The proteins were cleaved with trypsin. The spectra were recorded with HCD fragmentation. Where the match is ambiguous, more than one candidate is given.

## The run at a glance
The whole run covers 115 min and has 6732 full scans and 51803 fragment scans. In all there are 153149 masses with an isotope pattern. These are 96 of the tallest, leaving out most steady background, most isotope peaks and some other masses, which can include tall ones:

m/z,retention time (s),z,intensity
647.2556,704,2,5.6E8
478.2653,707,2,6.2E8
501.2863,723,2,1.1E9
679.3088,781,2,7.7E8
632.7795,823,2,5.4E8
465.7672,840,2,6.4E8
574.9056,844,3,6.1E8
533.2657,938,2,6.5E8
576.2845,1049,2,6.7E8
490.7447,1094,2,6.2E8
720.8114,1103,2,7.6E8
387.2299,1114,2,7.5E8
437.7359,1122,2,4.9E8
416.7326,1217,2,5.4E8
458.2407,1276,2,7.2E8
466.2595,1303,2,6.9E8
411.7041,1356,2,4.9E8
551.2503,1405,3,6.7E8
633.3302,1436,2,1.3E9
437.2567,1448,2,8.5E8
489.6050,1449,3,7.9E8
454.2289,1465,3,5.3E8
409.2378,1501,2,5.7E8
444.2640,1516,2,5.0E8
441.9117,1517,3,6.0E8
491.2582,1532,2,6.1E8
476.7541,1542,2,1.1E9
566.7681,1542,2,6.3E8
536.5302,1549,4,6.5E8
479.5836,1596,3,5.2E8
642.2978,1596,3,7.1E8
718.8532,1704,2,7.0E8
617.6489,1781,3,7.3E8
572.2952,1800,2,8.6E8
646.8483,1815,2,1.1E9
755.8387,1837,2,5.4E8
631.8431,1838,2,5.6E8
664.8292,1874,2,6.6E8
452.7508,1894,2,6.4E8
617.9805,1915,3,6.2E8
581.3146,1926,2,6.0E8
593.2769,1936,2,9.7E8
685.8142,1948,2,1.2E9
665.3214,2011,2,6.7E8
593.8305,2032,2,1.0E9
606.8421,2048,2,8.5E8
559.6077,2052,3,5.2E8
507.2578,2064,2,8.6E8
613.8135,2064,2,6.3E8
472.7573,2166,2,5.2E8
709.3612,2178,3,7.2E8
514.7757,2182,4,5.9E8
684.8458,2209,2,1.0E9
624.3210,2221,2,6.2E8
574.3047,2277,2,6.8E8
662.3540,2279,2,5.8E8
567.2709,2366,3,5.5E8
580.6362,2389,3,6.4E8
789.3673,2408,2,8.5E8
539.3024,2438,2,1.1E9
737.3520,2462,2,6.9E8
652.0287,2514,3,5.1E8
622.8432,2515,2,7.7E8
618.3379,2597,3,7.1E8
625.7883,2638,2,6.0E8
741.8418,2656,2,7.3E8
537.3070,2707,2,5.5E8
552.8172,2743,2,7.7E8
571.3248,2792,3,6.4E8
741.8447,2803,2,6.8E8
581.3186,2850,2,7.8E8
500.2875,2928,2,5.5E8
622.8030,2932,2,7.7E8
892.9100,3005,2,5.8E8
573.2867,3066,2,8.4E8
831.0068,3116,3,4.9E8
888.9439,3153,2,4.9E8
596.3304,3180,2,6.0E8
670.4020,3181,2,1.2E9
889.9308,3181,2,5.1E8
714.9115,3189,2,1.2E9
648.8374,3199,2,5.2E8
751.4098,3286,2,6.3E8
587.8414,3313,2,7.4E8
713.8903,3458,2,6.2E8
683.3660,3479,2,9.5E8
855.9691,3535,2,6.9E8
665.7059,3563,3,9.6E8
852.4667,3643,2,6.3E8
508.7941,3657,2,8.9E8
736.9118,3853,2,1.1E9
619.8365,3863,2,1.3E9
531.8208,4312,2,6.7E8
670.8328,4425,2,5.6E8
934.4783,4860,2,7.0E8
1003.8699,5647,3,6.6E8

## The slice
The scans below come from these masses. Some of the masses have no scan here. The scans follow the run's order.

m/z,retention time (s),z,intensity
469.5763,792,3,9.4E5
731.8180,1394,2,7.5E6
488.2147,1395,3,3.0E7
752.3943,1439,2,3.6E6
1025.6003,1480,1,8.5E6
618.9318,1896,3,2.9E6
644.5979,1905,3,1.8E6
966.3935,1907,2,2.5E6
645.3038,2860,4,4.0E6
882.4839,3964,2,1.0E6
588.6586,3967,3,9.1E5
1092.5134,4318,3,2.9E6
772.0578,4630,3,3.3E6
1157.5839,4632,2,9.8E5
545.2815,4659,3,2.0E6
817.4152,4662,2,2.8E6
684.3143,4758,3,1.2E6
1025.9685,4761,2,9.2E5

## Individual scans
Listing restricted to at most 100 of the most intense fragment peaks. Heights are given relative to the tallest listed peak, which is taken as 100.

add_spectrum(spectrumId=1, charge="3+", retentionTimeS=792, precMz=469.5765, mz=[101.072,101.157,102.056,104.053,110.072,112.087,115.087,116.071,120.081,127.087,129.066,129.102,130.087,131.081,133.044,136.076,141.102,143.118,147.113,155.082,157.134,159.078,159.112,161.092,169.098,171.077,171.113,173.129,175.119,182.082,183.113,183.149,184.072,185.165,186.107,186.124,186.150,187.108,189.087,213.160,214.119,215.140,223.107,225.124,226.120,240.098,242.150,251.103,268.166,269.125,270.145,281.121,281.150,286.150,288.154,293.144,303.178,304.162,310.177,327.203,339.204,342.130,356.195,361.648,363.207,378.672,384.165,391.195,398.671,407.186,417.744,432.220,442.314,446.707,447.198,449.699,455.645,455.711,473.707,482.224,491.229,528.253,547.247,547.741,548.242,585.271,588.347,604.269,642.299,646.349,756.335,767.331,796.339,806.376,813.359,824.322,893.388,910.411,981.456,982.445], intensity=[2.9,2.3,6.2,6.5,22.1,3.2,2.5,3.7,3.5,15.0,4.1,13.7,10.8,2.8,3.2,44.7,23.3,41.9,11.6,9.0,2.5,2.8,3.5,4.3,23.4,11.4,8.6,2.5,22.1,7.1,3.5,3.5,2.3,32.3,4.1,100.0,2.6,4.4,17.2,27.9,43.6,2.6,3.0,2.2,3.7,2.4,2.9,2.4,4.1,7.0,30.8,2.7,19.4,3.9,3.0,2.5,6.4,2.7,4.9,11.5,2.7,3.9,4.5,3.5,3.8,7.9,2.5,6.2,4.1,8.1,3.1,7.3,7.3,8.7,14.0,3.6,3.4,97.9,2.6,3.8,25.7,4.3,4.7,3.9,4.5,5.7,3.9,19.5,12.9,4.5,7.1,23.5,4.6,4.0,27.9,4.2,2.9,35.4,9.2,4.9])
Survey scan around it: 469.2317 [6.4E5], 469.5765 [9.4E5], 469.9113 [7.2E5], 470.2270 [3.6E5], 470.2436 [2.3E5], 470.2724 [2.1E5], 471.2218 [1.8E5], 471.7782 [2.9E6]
Fragment annotation:
102.056,imm E
110.072,imm H
112.087,imm R-17
127.087,int. PG-28
141.102,int. AP-28
143.118,int. VA-28
155.082,int. PG
169.098,int. AP
171.113,int. VA
175.119,y(1)
185.165,int. VI-28
186.124,a(2)
213.160,int. VI
214.119,b(2)
226.120,int. APG
268.166,int. VAP
269.125,int. PGN
286.150,y(2)-18
293.144,y(5)^2
304.162,y(2)
310.177,b(3)-17
327.203,b(3)
378.672,y(7)^2
391.195,y(3)
398.671,y(8)-17^2
407.186,y(8)^2
446.707,y(9)-18^2
447.198,y(9)-17^2
455.711,y(9)^2
482.224,y(10)-18^2
491.229,y(10)^2
528.253,y(4)
585.271,y(5)
642.299,y(6)
756.335,y(7)
796.339,y(8)-17
813.359,y(8)
893.388,y(9)-17
910.411,y(9)
981.456,y(10)
Top hit: NVIVAPGNGGHSER
Est. probability: 99%
Alternative assignments: n/a

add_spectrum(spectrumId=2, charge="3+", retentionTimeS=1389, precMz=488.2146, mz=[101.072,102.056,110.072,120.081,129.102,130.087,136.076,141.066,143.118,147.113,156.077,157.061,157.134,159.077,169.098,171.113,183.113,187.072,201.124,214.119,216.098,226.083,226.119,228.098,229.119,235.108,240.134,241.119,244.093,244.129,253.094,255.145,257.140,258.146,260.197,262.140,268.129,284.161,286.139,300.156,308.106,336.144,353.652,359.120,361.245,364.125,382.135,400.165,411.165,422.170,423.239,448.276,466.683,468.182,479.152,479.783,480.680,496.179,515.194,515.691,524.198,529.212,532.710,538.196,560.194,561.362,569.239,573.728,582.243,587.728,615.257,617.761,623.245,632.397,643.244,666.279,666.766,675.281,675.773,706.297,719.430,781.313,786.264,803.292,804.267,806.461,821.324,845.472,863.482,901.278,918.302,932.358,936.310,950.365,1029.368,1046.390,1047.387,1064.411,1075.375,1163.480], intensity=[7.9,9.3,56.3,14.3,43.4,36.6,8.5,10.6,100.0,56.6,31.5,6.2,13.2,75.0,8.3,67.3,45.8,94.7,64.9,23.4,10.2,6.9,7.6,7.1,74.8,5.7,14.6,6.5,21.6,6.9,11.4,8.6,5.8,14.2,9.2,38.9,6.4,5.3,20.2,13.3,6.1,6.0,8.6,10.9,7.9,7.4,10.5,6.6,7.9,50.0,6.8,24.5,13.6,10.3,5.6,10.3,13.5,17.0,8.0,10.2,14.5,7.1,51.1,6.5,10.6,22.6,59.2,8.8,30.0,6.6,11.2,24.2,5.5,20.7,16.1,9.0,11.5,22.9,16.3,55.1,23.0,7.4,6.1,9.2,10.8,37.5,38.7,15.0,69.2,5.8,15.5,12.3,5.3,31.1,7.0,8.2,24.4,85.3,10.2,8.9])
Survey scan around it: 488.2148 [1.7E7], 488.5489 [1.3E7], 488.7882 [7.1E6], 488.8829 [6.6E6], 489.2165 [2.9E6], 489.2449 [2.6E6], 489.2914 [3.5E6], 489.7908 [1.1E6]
Fragment annotation:
102.056,imm E
110.072,imm H
120.081,imm F
129.102,y(1)-18
130.087,y(1)-17
147.113,y(1)
159.077,int. DA-28
187.072,int. DA
201.124,a(2)
214.119,int. VN
216.098,int. NE-28
226.083,int. NE-18
229.119,b(2)
244.093,int. NE
244.129,y(2)-18
253.094,int. DH
262.140,y(2)
286.139,int. DAV
300.156,b(3)
308.106,int. FC(+57.02)
353.652,y(5)^2
359.120,int. NED
364.125,int. EDH-18
382.135,int. EDH
400.165,int. DHF
411.165,y(6)^2
422.170,y(3)
466.683,y(7)-18^2
496.179,int. NEDH
524.198,y(8)-17^2
532.710,y(8)^2
560.194,int. DHFC(+57.02)
569.239,y(4)
573.728,y(9)-17^2
582.243,y(9)^2
617.761,y(10)^2
666.766,y(11)-17^2
675.281,y(11)^2
706.297,y(5)
821.324,y(6)
932.358,y(7)-18
950.365,y(7)
1047.387,y(8)-17
1064.411,y(8)
1163.480,y(9)
Top hit: IDAVNEDHFC(+57.02)DK
Est. probability: 99%
Alternative assignments: n/a
Apparently also in the isolation window: LGSSAISTIK (2+, m/z 488.79): b(2) 171.113, b(3) 258.146, y(2) 260.197, y(3) 361.245, y(4) 448.276, y(5) 561.362, y(6) 632.397, y(7) 719.430, y(8) 806.461, y(9) 863.482

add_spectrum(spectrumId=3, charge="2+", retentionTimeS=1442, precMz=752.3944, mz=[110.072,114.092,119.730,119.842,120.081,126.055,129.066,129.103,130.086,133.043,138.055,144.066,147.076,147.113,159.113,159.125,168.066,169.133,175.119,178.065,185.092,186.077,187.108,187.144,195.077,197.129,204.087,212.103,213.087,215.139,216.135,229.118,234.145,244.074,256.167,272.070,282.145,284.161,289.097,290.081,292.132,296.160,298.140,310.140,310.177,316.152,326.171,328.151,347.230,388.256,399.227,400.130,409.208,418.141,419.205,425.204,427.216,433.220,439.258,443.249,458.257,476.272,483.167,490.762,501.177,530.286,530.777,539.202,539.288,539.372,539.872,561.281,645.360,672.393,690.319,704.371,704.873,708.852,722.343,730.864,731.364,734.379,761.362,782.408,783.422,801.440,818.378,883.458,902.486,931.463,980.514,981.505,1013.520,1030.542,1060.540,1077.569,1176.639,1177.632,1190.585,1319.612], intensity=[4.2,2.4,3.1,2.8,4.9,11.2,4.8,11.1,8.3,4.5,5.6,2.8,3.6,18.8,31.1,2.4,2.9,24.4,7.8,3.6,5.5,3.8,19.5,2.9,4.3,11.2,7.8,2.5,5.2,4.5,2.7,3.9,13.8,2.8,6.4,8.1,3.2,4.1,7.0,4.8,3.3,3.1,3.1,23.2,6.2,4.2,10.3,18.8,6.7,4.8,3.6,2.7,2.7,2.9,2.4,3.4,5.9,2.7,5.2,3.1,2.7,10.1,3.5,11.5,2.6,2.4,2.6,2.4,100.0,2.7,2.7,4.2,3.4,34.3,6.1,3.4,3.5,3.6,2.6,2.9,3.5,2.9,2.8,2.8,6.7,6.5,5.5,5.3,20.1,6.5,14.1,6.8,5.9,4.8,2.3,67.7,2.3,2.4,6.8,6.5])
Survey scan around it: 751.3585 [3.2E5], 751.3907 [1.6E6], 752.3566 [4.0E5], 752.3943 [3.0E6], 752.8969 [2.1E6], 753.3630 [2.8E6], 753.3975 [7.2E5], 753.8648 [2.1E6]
Fragment annotation:
110.072,imm H
129.103,y(1)-18
130.086,y(1)-17
144.066,b(1)
147.113,y(1)
213.087,b(2)-18
284.161,int. SPV
296.160,int. PPT
310.140,b(3)-18
328.151,b(3)
388.256,y(4)
399.227,a(4)
409.208,b(4)-18
427.216,b(4)
433.220,int. PPTH
490.762,y(9)^2
530.286,y(10)-18^2
530.777,y(10)-17^2
539.288,y(10)^2
561.281,int. PPTHQ
645.360,y(6)
690.319,int. PPTHQE
704.371,b(7)-18
782.408,y(7)
883.458,y(8)
980.514,y(9)
1060.540,y(10)-17
1077.569,y(10)
1176.639,y(11)
1177.632,y(11) iso1
Top hit: (+42.01)-TSPVPPTHQEAGLK
Est. probability: 99%
Alternative assignments: n/a
Apparently also in the isolation window: SVEC(+57.02)QTEPVEISK (2+, m/z 753.36): b(2) 187.108, y(2) 234.145, b(3) 316.152, y(3) 347.230, y(4) 476.272, y(6) 672.393, y(7) 801.440, y(8) 902.486, y(9) 1030.542, y(11) 1319.612

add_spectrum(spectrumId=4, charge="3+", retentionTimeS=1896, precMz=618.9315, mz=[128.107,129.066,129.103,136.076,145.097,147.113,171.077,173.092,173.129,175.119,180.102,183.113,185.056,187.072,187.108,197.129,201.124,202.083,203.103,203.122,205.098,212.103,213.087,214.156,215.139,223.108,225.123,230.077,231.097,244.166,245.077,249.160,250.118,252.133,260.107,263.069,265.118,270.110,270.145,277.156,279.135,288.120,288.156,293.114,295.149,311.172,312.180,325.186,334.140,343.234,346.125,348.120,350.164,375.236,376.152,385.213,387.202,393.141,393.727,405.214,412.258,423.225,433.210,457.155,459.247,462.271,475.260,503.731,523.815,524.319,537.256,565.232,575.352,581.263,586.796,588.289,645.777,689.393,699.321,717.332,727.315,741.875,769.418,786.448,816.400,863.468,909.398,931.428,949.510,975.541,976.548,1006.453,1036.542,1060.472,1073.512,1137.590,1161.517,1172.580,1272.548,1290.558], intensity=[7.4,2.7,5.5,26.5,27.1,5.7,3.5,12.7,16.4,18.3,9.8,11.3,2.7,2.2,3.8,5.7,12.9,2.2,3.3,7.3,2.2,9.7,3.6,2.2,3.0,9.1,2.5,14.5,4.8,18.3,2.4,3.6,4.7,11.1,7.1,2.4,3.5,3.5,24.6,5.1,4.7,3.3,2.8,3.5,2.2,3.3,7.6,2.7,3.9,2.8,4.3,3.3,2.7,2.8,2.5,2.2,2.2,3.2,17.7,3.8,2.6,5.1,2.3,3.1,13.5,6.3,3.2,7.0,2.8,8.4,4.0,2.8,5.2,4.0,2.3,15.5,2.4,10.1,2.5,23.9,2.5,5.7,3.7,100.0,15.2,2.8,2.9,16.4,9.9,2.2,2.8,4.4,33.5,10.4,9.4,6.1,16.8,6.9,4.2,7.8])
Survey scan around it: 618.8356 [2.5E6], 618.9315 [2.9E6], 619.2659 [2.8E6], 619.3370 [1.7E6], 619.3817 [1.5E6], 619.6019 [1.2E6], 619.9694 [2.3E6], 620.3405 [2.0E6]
Fragment annotation:
136.076,imm Y
145.097,a(2)
173.092,b(2)
175.119,y(1)
270.110,b(3)-18
288.120,b(3)
295.149,y(2)-17
312.180,y(2)
346.125,int. TED
350.164,y(5)-18^2
393.141,int. DNY
459.247,y(3)
581.263,y(9)^2
588.289,y(4)
699.321,y(5)-18
717.332,y(5)
727.315,y(11)^2
816.400,y(6)
931.428,y(7)
1060.472,y(8)
1161.517,y(9)
1272.548,y(10)-18
1290.558,y(10)
Top hit: TADNYETEDVEEFHR
Est. probability: 99%
Alternative assignments: n/a

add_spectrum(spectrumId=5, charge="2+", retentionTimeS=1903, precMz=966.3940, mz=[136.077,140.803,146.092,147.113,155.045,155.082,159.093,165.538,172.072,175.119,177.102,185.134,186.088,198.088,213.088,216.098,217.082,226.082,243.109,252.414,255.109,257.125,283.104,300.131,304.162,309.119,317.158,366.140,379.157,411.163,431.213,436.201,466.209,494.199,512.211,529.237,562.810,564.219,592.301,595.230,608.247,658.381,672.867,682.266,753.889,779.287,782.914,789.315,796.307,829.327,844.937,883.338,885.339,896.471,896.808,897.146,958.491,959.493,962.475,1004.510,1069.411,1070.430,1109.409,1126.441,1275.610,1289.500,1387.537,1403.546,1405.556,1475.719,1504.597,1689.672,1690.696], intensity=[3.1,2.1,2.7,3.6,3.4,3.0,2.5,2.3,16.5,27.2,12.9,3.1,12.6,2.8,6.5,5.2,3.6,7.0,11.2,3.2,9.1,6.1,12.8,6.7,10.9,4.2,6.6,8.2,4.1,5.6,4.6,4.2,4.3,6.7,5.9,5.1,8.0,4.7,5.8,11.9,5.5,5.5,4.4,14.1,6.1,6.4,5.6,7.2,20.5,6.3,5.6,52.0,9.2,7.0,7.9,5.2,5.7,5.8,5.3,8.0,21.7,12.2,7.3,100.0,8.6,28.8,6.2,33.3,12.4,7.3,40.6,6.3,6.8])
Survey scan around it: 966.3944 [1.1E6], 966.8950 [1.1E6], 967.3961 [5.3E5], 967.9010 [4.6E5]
Fragment annotation:
136.077,imm Y
155.045,b(2)-17
159.093,imm W
172.072,b(2)
175.119,y(1)
186.088,int. NA
198.088,int. TN-18
216.098,int. TN
226.082,b(3)-17
243.109,b(3)
257.125,int. AGQ
283.104,b(4)-17
300.131,b(4)
304.162,y(2)
411.163,b(5)-17
512.211,b(6)-17
529.237,b(6)
595.230,y(4)
682.266,y(5)
779.287,y(6)-17
789.315,b(8)-17
796.307,y(6)
883.338,y(7)
1069.411,y(8)
1109.409,y(9)-17
1126.441,y(9)
1289.500,y(10)
1403.546,y(11)
1504.597,y(12)
1689.672,y(14)
Top hit: GNAGQTNYGWSNSC(+57.02)MER
Est. probability: 99%
Alternative assignments: n/a

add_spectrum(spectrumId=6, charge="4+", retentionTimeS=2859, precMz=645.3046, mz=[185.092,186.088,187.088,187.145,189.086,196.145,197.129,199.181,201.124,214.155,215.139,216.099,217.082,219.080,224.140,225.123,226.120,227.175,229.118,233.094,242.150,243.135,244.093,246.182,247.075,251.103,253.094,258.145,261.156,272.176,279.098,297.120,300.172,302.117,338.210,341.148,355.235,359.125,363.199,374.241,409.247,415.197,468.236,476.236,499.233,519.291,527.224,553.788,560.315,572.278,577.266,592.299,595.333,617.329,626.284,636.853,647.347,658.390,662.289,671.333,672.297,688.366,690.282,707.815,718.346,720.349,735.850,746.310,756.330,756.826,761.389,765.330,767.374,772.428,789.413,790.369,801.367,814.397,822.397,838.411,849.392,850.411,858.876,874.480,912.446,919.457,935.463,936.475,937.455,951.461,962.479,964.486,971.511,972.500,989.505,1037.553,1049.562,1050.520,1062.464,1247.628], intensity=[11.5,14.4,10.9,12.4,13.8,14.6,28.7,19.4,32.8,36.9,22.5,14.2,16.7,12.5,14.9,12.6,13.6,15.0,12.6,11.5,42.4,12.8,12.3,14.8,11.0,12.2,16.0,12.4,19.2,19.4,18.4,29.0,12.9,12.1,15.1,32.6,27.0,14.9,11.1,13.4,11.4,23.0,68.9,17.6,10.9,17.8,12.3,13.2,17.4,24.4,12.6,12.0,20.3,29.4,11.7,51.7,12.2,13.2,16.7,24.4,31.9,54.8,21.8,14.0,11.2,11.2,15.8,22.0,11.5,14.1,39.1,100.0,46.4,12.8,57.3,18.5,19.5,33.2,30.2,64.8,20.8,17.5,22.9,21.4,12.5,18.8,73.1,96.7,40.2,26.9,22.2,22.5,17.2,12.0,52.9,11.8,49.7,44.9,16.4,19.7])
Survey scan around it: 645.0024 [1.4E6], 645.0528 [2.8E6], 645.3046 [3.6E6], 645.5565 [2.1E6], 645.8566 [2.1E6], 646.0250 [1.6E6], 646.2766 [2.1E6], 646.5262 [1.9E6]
Fragment annotation:
226.120,int. PAG
244.093,int. GDA
246.182,y(2)
251.103,a(2)
279.098,b(2)
341.148,int. PAGD
409.247,y(3)
468.236,y(8)^2
527.224,int. PAGDW
577.266,b(10)-18^2
672.297,b(12)^2
707.815,b(13)^2
746.310,b(6)
756.330,b(14)-18^2
756.826,b(14)-18^2 iso1
765.330,b(14)^2
767.374,y(6)
838.411,y(7)
935.463,y(8)
936.475,y(8) iso1
Top hit: YDSDHKPNTIGDADLPAGDWYVK isolated at M+1
Est. probability: 99%
Alternative assignments: n/a

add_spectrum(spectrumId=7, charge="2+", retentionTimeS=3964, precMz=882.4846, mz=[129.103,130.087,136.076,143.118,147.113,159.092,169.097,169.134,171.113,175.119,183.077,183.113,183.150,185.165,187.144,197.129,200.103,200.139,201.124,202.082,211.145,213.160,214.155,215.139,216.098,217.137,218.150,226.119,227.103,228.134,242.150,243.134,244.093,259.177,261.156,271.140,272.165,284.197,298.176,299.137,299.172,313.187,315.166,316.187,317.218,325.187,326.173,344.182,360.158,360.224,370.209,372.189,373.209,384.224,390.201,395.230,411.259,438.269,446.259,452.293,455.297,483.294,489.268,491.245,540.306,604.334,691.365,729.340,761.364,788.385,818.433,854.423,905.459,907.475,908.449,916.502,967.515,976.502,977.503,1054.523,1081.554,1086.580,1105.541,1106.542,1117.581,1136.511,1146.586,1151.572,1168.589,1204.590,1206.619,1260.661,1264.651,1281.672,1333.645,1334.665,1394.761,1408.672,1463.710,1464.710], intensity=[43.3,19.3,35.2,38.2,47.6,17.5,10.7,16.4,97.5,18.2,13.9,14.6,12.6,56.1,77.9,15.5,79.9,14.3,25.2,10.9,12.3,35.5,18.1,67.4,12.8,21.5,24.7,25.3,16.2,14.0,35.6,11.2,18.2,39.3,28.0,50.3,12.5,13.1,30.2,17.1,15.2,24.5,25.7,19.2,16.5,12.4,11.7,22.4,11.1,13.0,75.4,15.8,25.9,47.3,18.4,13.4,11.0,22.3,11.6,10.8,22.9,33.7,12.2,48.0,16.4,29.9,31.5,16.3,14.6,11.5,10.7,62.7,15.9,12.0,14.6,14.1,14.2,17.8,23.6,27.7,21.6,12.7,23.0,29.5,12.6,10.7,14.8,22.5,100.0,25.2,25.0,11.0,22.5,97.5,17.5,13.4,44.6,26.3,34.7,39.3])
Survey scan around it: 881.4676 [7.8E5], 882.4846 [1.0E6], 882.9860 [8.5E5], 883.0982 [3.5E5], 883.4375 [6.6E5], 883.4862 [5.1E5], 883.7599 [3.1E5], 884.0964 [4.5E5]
Fragment annotation:
129.103,y(1)-18
130.087,y(1)-17
136.076,imm Y
143.118,a(2)
147.113,y(1)
171.113,b(2)
214.155,a(3)
242.150,b(3)
261.156,y(2)
271.140,int. AAQ
313.187,int. AQI
315.166,int. ISN
326.173,int. LTE-18
344.182,int. LTE
370.209,b(4)
372.189,y(3)-18
384.224,int. AAQI
390.201,y(3)
455.297,a(5)
483.294,b(5)
491.245,y(4)
604.334,y(5)
691.365,y(6)
854.423,y(7)
967.515,y(8)
1081.554,y(9)
1168.589,y(10)
1264.651,y(11)-17
1281.672,y(11)
1394.761,y(12)
Top hit: VAAQIISNIYSLTENK
Est. probability: 99%
Alternative assignments: n/a
Apparently also in the isolation window: TITLEVEASDTIENVK (2+, m/z 881.46): b(2) 215.139, b(3) 316.187, y(3) 360.224, y(4) 489.268, y(7) 818.433, y(8) 905.459, y(9) 976.502, y(10) 1105.541, y(12) 1333.645

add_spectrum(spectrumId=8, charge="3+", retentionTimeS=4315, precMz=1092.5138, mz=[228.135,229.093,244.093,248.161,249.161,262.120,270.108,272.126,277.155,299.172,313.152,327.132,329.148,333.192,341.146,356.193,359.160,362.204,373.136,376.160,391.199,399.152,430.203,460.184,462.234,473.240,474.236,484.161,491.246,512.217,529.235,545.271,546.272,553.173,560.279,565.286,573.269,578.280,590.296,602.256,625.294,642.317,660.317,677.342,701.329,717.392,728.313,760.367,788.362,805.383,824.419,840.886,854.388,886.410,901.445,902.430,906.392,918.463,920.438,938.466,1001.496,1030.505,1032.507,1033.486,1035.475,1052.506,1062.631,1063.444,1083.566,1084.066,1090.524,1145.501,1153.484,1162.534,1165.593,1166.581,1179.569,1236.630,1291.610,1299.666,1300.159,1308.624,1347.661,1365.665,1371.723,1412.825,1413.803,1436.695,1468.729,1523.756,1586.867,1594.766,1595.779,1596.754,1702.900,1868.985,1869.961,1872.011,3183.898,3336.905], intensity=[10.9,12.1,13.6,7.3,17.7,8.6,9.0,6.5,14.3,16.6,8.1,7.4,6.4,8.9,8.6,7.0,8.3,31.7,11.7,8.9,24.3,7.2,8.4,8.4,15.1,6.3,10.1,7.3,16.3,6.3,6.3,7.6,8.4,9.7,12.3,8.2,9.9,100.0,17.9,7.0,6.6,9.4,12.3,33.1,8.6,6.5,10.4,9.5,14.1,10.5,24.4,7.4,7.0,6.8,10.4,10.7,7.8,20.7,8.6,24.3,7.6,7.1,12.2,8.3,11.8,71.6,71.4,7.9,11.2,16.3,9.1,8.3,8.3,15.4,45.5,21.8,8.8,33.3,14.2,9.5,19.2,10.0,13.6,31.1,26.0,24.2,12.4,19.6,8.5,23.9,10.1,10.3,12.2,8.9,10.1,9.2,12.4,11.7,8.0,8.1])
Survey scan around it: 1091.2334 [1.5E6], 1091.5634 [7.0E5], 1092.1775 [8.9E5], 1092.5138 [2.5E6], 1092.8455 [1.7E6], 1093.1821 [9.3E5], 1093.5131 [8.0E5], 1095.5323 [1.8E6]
Fragment annotation:
228.135,int. LN
229.093,int. NN
244.093,int. DQ
248.161,y(2)
249.161,a(2)
262.120,int. NF
272.126,int. AEA
277.155,b(2)
299.172,int. AIN
329.148,int. QEA
356.193,int. QLN
359.160,int. EASA
362.204,y(3)
373.136,int. EDQ
376.160,int. NNF
391.199,b(3)
462.234,b(4)
473.240,y(4)-18
491.246,y(4)
573.269,b(6)-17
578.280,y(5)
590.296,b(6)
660.317,y(6)-17
677.342,y(6)
788.362,b(8)-17
805.383,b(8)
824.419,y(7)
901.445,b(9)-17
918.463,b(9)
920.438,y(8)-18
938.466,y(8)
1032.507,b(10)
1035.475,y(9)-17
1052.506,y(9)
1162.534,b(11)-17
1165.593,y(10)
1179.569,b(11)
1236.630,y(11)
1291.610,b(12)-17
1308.624,b(12)
1347.661,y(12)-18
1365.665,y(12)
1436.695,y(13)
1523.756,y(14)
1594.766,y(15)
1595.779,y(15) iso1
Top hit: LYNAGASQLNFEDQEASAEAINNFVSENTK isolated at M+1
Est. probability: 99%
Alternative assignments: n/a

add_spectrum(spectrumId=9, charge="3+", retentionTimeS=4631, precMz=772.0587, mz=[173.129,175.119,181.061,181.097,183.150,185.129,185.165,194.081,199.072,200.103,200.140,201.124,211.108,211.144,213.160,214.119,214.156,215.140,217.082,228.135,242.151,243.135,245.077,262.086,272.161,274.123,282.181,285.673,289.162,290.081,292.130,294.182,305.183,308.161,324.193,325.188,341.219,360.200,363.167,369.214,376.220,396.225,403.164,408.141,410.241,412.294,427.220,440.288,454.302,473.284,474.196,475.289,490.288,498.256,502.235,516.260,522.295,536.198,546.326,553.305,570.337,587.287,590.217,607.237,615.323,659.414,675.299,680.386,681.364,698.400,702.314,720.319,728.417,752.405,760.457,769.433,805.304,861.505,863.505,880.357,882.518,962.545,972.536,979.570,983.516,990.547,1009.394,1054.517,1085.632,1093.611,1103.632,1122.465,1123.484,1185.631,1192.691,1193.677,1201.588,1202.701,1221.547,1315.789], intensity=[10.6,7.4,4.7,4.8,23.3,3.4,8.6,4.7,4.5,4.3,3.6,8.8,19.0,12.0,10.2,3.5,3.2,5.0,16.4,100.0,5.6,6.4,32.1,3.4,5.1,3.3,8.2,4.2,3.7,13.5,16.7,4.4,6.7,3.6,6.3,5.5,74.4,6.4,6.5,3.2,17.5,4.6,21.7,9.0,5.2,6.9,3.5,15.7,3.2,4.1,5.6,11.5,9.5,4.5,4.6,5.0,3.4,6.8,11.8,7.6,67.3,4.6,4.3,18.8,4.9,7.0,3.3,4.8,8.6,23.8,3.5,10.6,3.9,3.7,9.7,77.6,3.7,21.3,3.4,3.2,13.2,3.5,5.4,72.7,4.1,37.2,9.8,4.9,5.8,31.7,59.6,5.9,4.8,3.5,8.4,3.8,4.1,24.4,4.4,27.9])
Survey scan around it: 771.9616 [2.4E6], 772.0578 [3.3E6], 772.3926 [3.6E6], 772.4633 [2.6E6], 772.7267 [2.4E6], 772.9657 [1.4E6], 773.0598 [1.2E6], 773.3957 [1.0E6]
Fragment annotation:
175.119,y(1)
217.082,a(2)
245.077,b(2)
282.181,int. PIA
285.673,y(5)^2
289.162,y(2)
325.188,int. NPI
360.200,y(3)
363.167,int. YQA
396.225,int. NPIA
403.164,int. LC(+57.02)E
408.141,b(3)
410.241,int. PIAQ
473.284,y(4)
490.288,y(9)^2
502.235,int. C(+57.02)ELV
536.198,b(4)
553.305,y(5)-17
570.337,y(5)
607.237,b(5)
681.364,y(6)-17
698.400,y(6)
702.314,b(6)-18
720.319,b(6)
752.405,y(7)-17
769.433,y(7)
880.357,b(7)
882.518,y(8)
962.545,y(9)-17
979.570,y(9)
1009.394,b(8)
1093.611,y(10)
1192.691,y(11)
1221.547,b(10)
Top hit: DEYQALC(+57.02)ELVNPIAQPLANR
Est. probability: 99%
Alternative assignments: n/a
Apparently also in the isolation window: VQLVIETTLAVAGTK (2+, m/z 771.96): b(2) 228.135, y(3) 305.183, b(3) 341.219, y(4) 376.220, b(4) 440.288, y(5) 475.289, y(6) 546.326, y(7) 659.414, y(8) 760.457, y(9) 861.505, y(10) 990.547, y(11) 1103.632, y(12) 1202.701, y(13) 1315.789

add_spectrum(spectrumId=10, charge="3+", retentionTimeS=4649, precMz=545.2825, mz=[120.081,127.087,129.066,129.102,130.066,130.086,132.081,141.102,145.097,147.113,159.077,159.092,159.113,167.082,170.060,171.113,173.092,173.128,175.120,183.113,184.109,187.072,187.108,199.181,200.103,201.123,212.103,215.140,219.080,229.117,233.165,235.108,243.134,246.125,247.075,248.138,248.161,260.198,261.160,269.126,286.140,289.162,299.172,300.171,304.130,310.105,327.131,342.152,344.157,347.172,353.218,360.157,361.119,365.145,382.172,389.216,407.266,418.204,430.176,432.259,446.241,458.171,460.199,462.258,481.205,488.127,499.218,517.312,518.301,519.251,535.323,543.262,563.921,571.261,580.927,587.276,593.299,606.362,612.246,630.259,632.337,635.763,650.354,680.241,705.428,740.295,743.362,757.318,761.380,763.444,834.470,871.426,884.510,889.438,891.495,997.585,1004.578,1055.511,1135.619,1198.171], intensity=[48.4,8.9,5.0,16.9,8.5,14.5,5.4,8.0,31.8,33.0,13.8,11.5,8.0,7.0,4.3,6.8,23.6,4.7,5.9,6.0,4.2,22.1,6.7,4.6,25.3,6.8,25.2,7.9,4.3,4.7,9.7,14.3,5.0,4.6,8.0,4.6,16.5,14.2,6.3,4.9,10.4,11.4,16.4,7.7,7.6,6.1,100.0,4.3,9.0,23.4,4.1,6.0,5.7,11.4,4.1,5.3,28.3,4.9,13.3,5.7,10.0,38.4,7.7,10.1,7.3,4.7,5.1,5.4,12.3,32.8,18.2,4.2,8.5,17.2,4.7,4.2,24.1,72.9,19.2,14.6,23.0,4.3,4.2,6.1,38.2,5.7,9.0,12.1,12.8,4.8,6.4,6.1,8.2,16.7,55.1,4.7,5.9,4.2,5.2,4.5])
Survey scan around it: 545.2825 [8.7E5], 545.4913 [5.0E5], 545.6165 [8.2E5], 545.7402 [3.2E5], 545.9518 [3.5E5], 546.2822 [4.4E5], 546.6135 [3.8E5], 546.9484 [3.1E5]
Fragment annotation:
120.081,imm F
129.102,y(1)-18
130.086,y(1)-17
145.097,a(2)
147.113,y(1)
173.092,b(2)
260.198,y(2)
286.140,int. GEV
299.172,int. VAQ
327.131,int. PND
347.172,int. AQF
353.218,y(6)^2
360.157,int. DMI
361.119,int. NDM
389.216,int. QFI
407.266,y(3)
446.241,int. VAQF
458.171,int. PNDM
481.205,b(5)-18
499.218,b(5)
517.312,y(4)-18
518.301,y(4)-17
535.323,y(4)
606.362,y(5)
612.246,b(6)-18
630.259,b(6)
705.428,y(6)
834.470,y(7)
891.495,y(8)
1004.578,y(9)
1135.619,y(10)
Top hit: ATPNDMIGEVAQFIK
Est. probability: 99%
Alternative assignments: n/a

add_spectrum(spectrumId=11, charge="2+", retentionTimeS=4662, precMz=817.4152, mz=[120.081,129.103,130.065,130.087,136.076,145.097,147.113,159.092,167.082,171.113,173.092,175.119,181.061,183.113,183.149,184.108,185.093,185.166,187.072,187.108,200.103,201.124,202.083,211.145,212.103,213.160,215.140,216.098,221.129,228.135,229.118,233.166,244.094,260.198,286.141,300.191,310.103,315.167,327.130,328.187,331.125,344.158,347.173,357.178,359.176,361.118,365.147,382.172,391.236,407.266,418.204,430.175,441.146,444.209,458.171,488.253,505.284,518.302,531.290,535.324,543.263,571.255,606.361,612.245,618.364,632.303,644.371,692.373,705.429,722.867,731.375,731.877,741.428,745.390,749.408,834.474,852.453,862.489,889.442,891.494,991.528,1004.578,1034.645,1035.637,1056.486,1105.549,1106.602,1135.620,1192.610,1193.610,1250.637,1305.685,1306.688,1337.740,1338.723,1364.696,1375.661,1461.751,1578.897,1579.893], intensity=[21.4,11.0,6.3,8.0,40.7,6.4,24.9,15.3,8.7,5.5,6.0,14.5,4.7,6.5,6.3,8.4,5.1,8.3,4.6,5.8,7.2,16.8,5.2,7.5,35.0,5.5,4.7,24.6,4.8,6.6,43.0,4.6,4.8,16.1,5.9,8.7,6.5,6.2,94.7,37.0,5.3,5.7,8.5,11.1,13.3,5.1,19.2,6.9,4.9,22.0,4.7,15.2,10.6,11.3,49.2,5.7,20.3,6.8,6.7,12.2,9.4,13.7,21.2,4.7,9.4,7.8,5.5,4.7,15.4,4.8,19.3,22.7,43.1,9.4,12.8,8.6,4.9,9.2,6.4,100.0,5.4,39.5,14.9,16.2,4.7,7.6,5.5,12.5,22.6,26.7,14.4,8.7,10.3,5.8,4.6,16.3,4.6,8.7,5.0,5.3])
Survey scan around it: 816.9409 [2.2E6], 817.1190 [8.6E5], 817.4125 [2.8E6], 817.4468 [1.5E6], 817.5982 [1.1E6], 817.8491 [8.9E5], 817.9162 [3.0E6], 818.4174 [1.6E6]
The same neutral mass as scan 10, in a different charge state and at about the same time. The peaks in common include scan 10's y(3), y(4), y(5), y(6), y(7), y(8), y(9) and y(10).
Fragment annotation:
120.081,imm F
129.103,y(1)-18
130.087,y(1)-17
145.097,a(2)
147.113,y(1)
173.092,b(2)
260.198,y(2)
286.141,int. GEV
327.130,int. PND
347.173,int. AQF
357.178,int. GEVA
361.118,int. NDM
407.266,y(3)
458.171,int. PNDM
518.302,y(4)-17
535.324,y(4)
571.255,int. PNDMI
606.361,y(5)
612.245,b(6)-18
705.429,y(6)
722.867,y(13)-17^2
731.375,y(13)^2
731.877,y(13)^2 iso1
834.474,y(7)
891.494,y(8)
1004.578,y(9)
1135.620,y(10)
1250.637,y(11)
1364.696,y(12)
1461.751,y(13)
Top hit: ATPNDMIGEVAQFIK
Est. probability: 99%
Alternative assignments: n/a
Apparently also in the isolation window: LDVLSNELMINMLK (2+, m/z 816.94): b(2) 229.118, b(3) 328.187, y(3) 391.236, y(4) 505.284, y(5) 618.364, y(6) 749.408, y(7) 862.489, y(8) 991.528, y(10) 1192.610, y(11) 1305.685

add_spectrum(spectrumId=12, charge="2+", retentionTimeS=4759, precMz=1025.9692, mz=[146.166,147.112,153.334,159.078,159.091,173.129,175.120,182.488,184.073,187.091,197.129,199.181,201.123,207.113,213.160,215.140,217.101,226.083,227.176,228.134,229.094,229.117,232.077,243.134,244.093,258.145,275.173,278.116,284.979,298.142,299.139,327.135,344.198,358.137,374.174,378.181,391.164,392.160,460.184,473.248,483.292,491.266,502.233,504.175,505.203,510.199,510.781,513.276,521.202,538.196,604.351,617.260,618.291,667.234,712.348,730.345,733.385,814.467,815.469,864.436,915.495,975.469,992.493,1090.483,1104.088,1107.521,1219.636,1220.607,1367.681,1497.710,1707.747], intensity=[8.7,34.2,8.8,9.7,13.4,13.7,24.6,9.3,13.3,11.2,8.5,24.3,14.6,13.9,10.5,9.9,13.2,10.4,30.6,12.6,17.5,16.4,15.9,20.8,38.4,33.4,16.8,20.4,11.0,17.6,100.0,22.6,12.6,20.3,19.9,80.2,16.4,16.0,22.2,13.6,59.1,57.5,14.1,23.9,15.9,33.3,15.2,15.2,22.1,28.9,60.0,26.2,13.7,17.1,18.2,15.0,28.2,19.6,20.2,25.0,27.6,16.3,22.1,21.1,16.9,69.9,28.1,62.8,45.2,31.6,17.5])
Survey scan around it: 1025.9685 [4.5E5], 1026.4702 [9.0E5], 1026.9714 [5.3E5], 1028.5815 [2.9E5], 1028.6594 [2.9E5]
Fragment annotation:
147.112,y(1)
199.181,int. LL-28
201.123,int. ID-28
215.140,int. EL-28
217.101,int. LC
226.083,int. NE-18
227.176,int. LL
229.094,int. GGN
229.117,int. ID
232.077,int. CQ
243.134,int. EL
244.093,int. NE
258.145,y(2)-17
275.173,y(2)
278.116,int. YGG
299.139,a(2)
327.135,b(2)
358.137,int. GGNE
374.174,int. MEL
378.181,y(3)
391.164,int. NEF
392.160,int. YGGN
491.266,y(4)
502.233,int. QMEL
504.175,int. DQME
538.196,b(5)-17
604.351,y(5)
667.234,b(6)-17
864.436,y(7)
975.469,y(8)-17
992.493,y(8)
1107.521,y(9)
1220.607,y(10)
1367.681,y(11)
Top hit: YYGGNEFIDQMELLCQK
Est. probability: 99%
Alternative assignments: n/a

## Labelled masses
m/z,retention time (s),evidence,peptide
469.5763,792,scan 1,NVIVAPGNGGHSER
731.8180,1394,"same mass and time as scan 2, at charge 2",IDAVNEDHFC(+57.02)DK
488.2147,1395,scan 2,IDAVNEDHFC(+57.02)DK
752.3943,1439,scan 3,(+42.01)-TSPVPPTHQEAGLK
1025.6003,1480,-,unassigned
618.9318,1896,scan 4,TADNYETEDVEEFHR
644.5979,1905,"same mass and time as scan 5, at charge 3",GNAGQTNYGWSNSC(+57.02)MER
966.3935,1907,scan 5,GNAGQTNYGWSNSC(+57.02)MER
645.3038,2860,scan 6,YDSDHKPNTIGDADLPAGDWYVK isolated at M+1
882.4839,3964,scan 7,VAAQIISNIYSLTENK
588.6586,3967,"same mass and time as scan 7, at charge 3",VAAQIISNIYSLTENK
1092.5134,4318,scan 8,LYNAGASQLNFEDQEASAEAINNFVSENTK isolated at M+1
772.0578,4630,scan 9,DEYQALC(+57.02)ELVNPIAQPLANR
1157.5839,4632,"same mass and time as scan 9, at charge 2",DEYQALC(+57.02)ELVNPIAQPLANR
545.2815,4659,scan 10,ATPNDMIGEVAQFIK
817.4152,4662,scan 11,ATPNDMIGEVAQFIK
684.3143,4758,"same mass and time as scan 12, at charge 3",YYGGNEFIDQMELLCQK
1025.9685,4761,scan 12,YYGGNEFIDQMELLCQK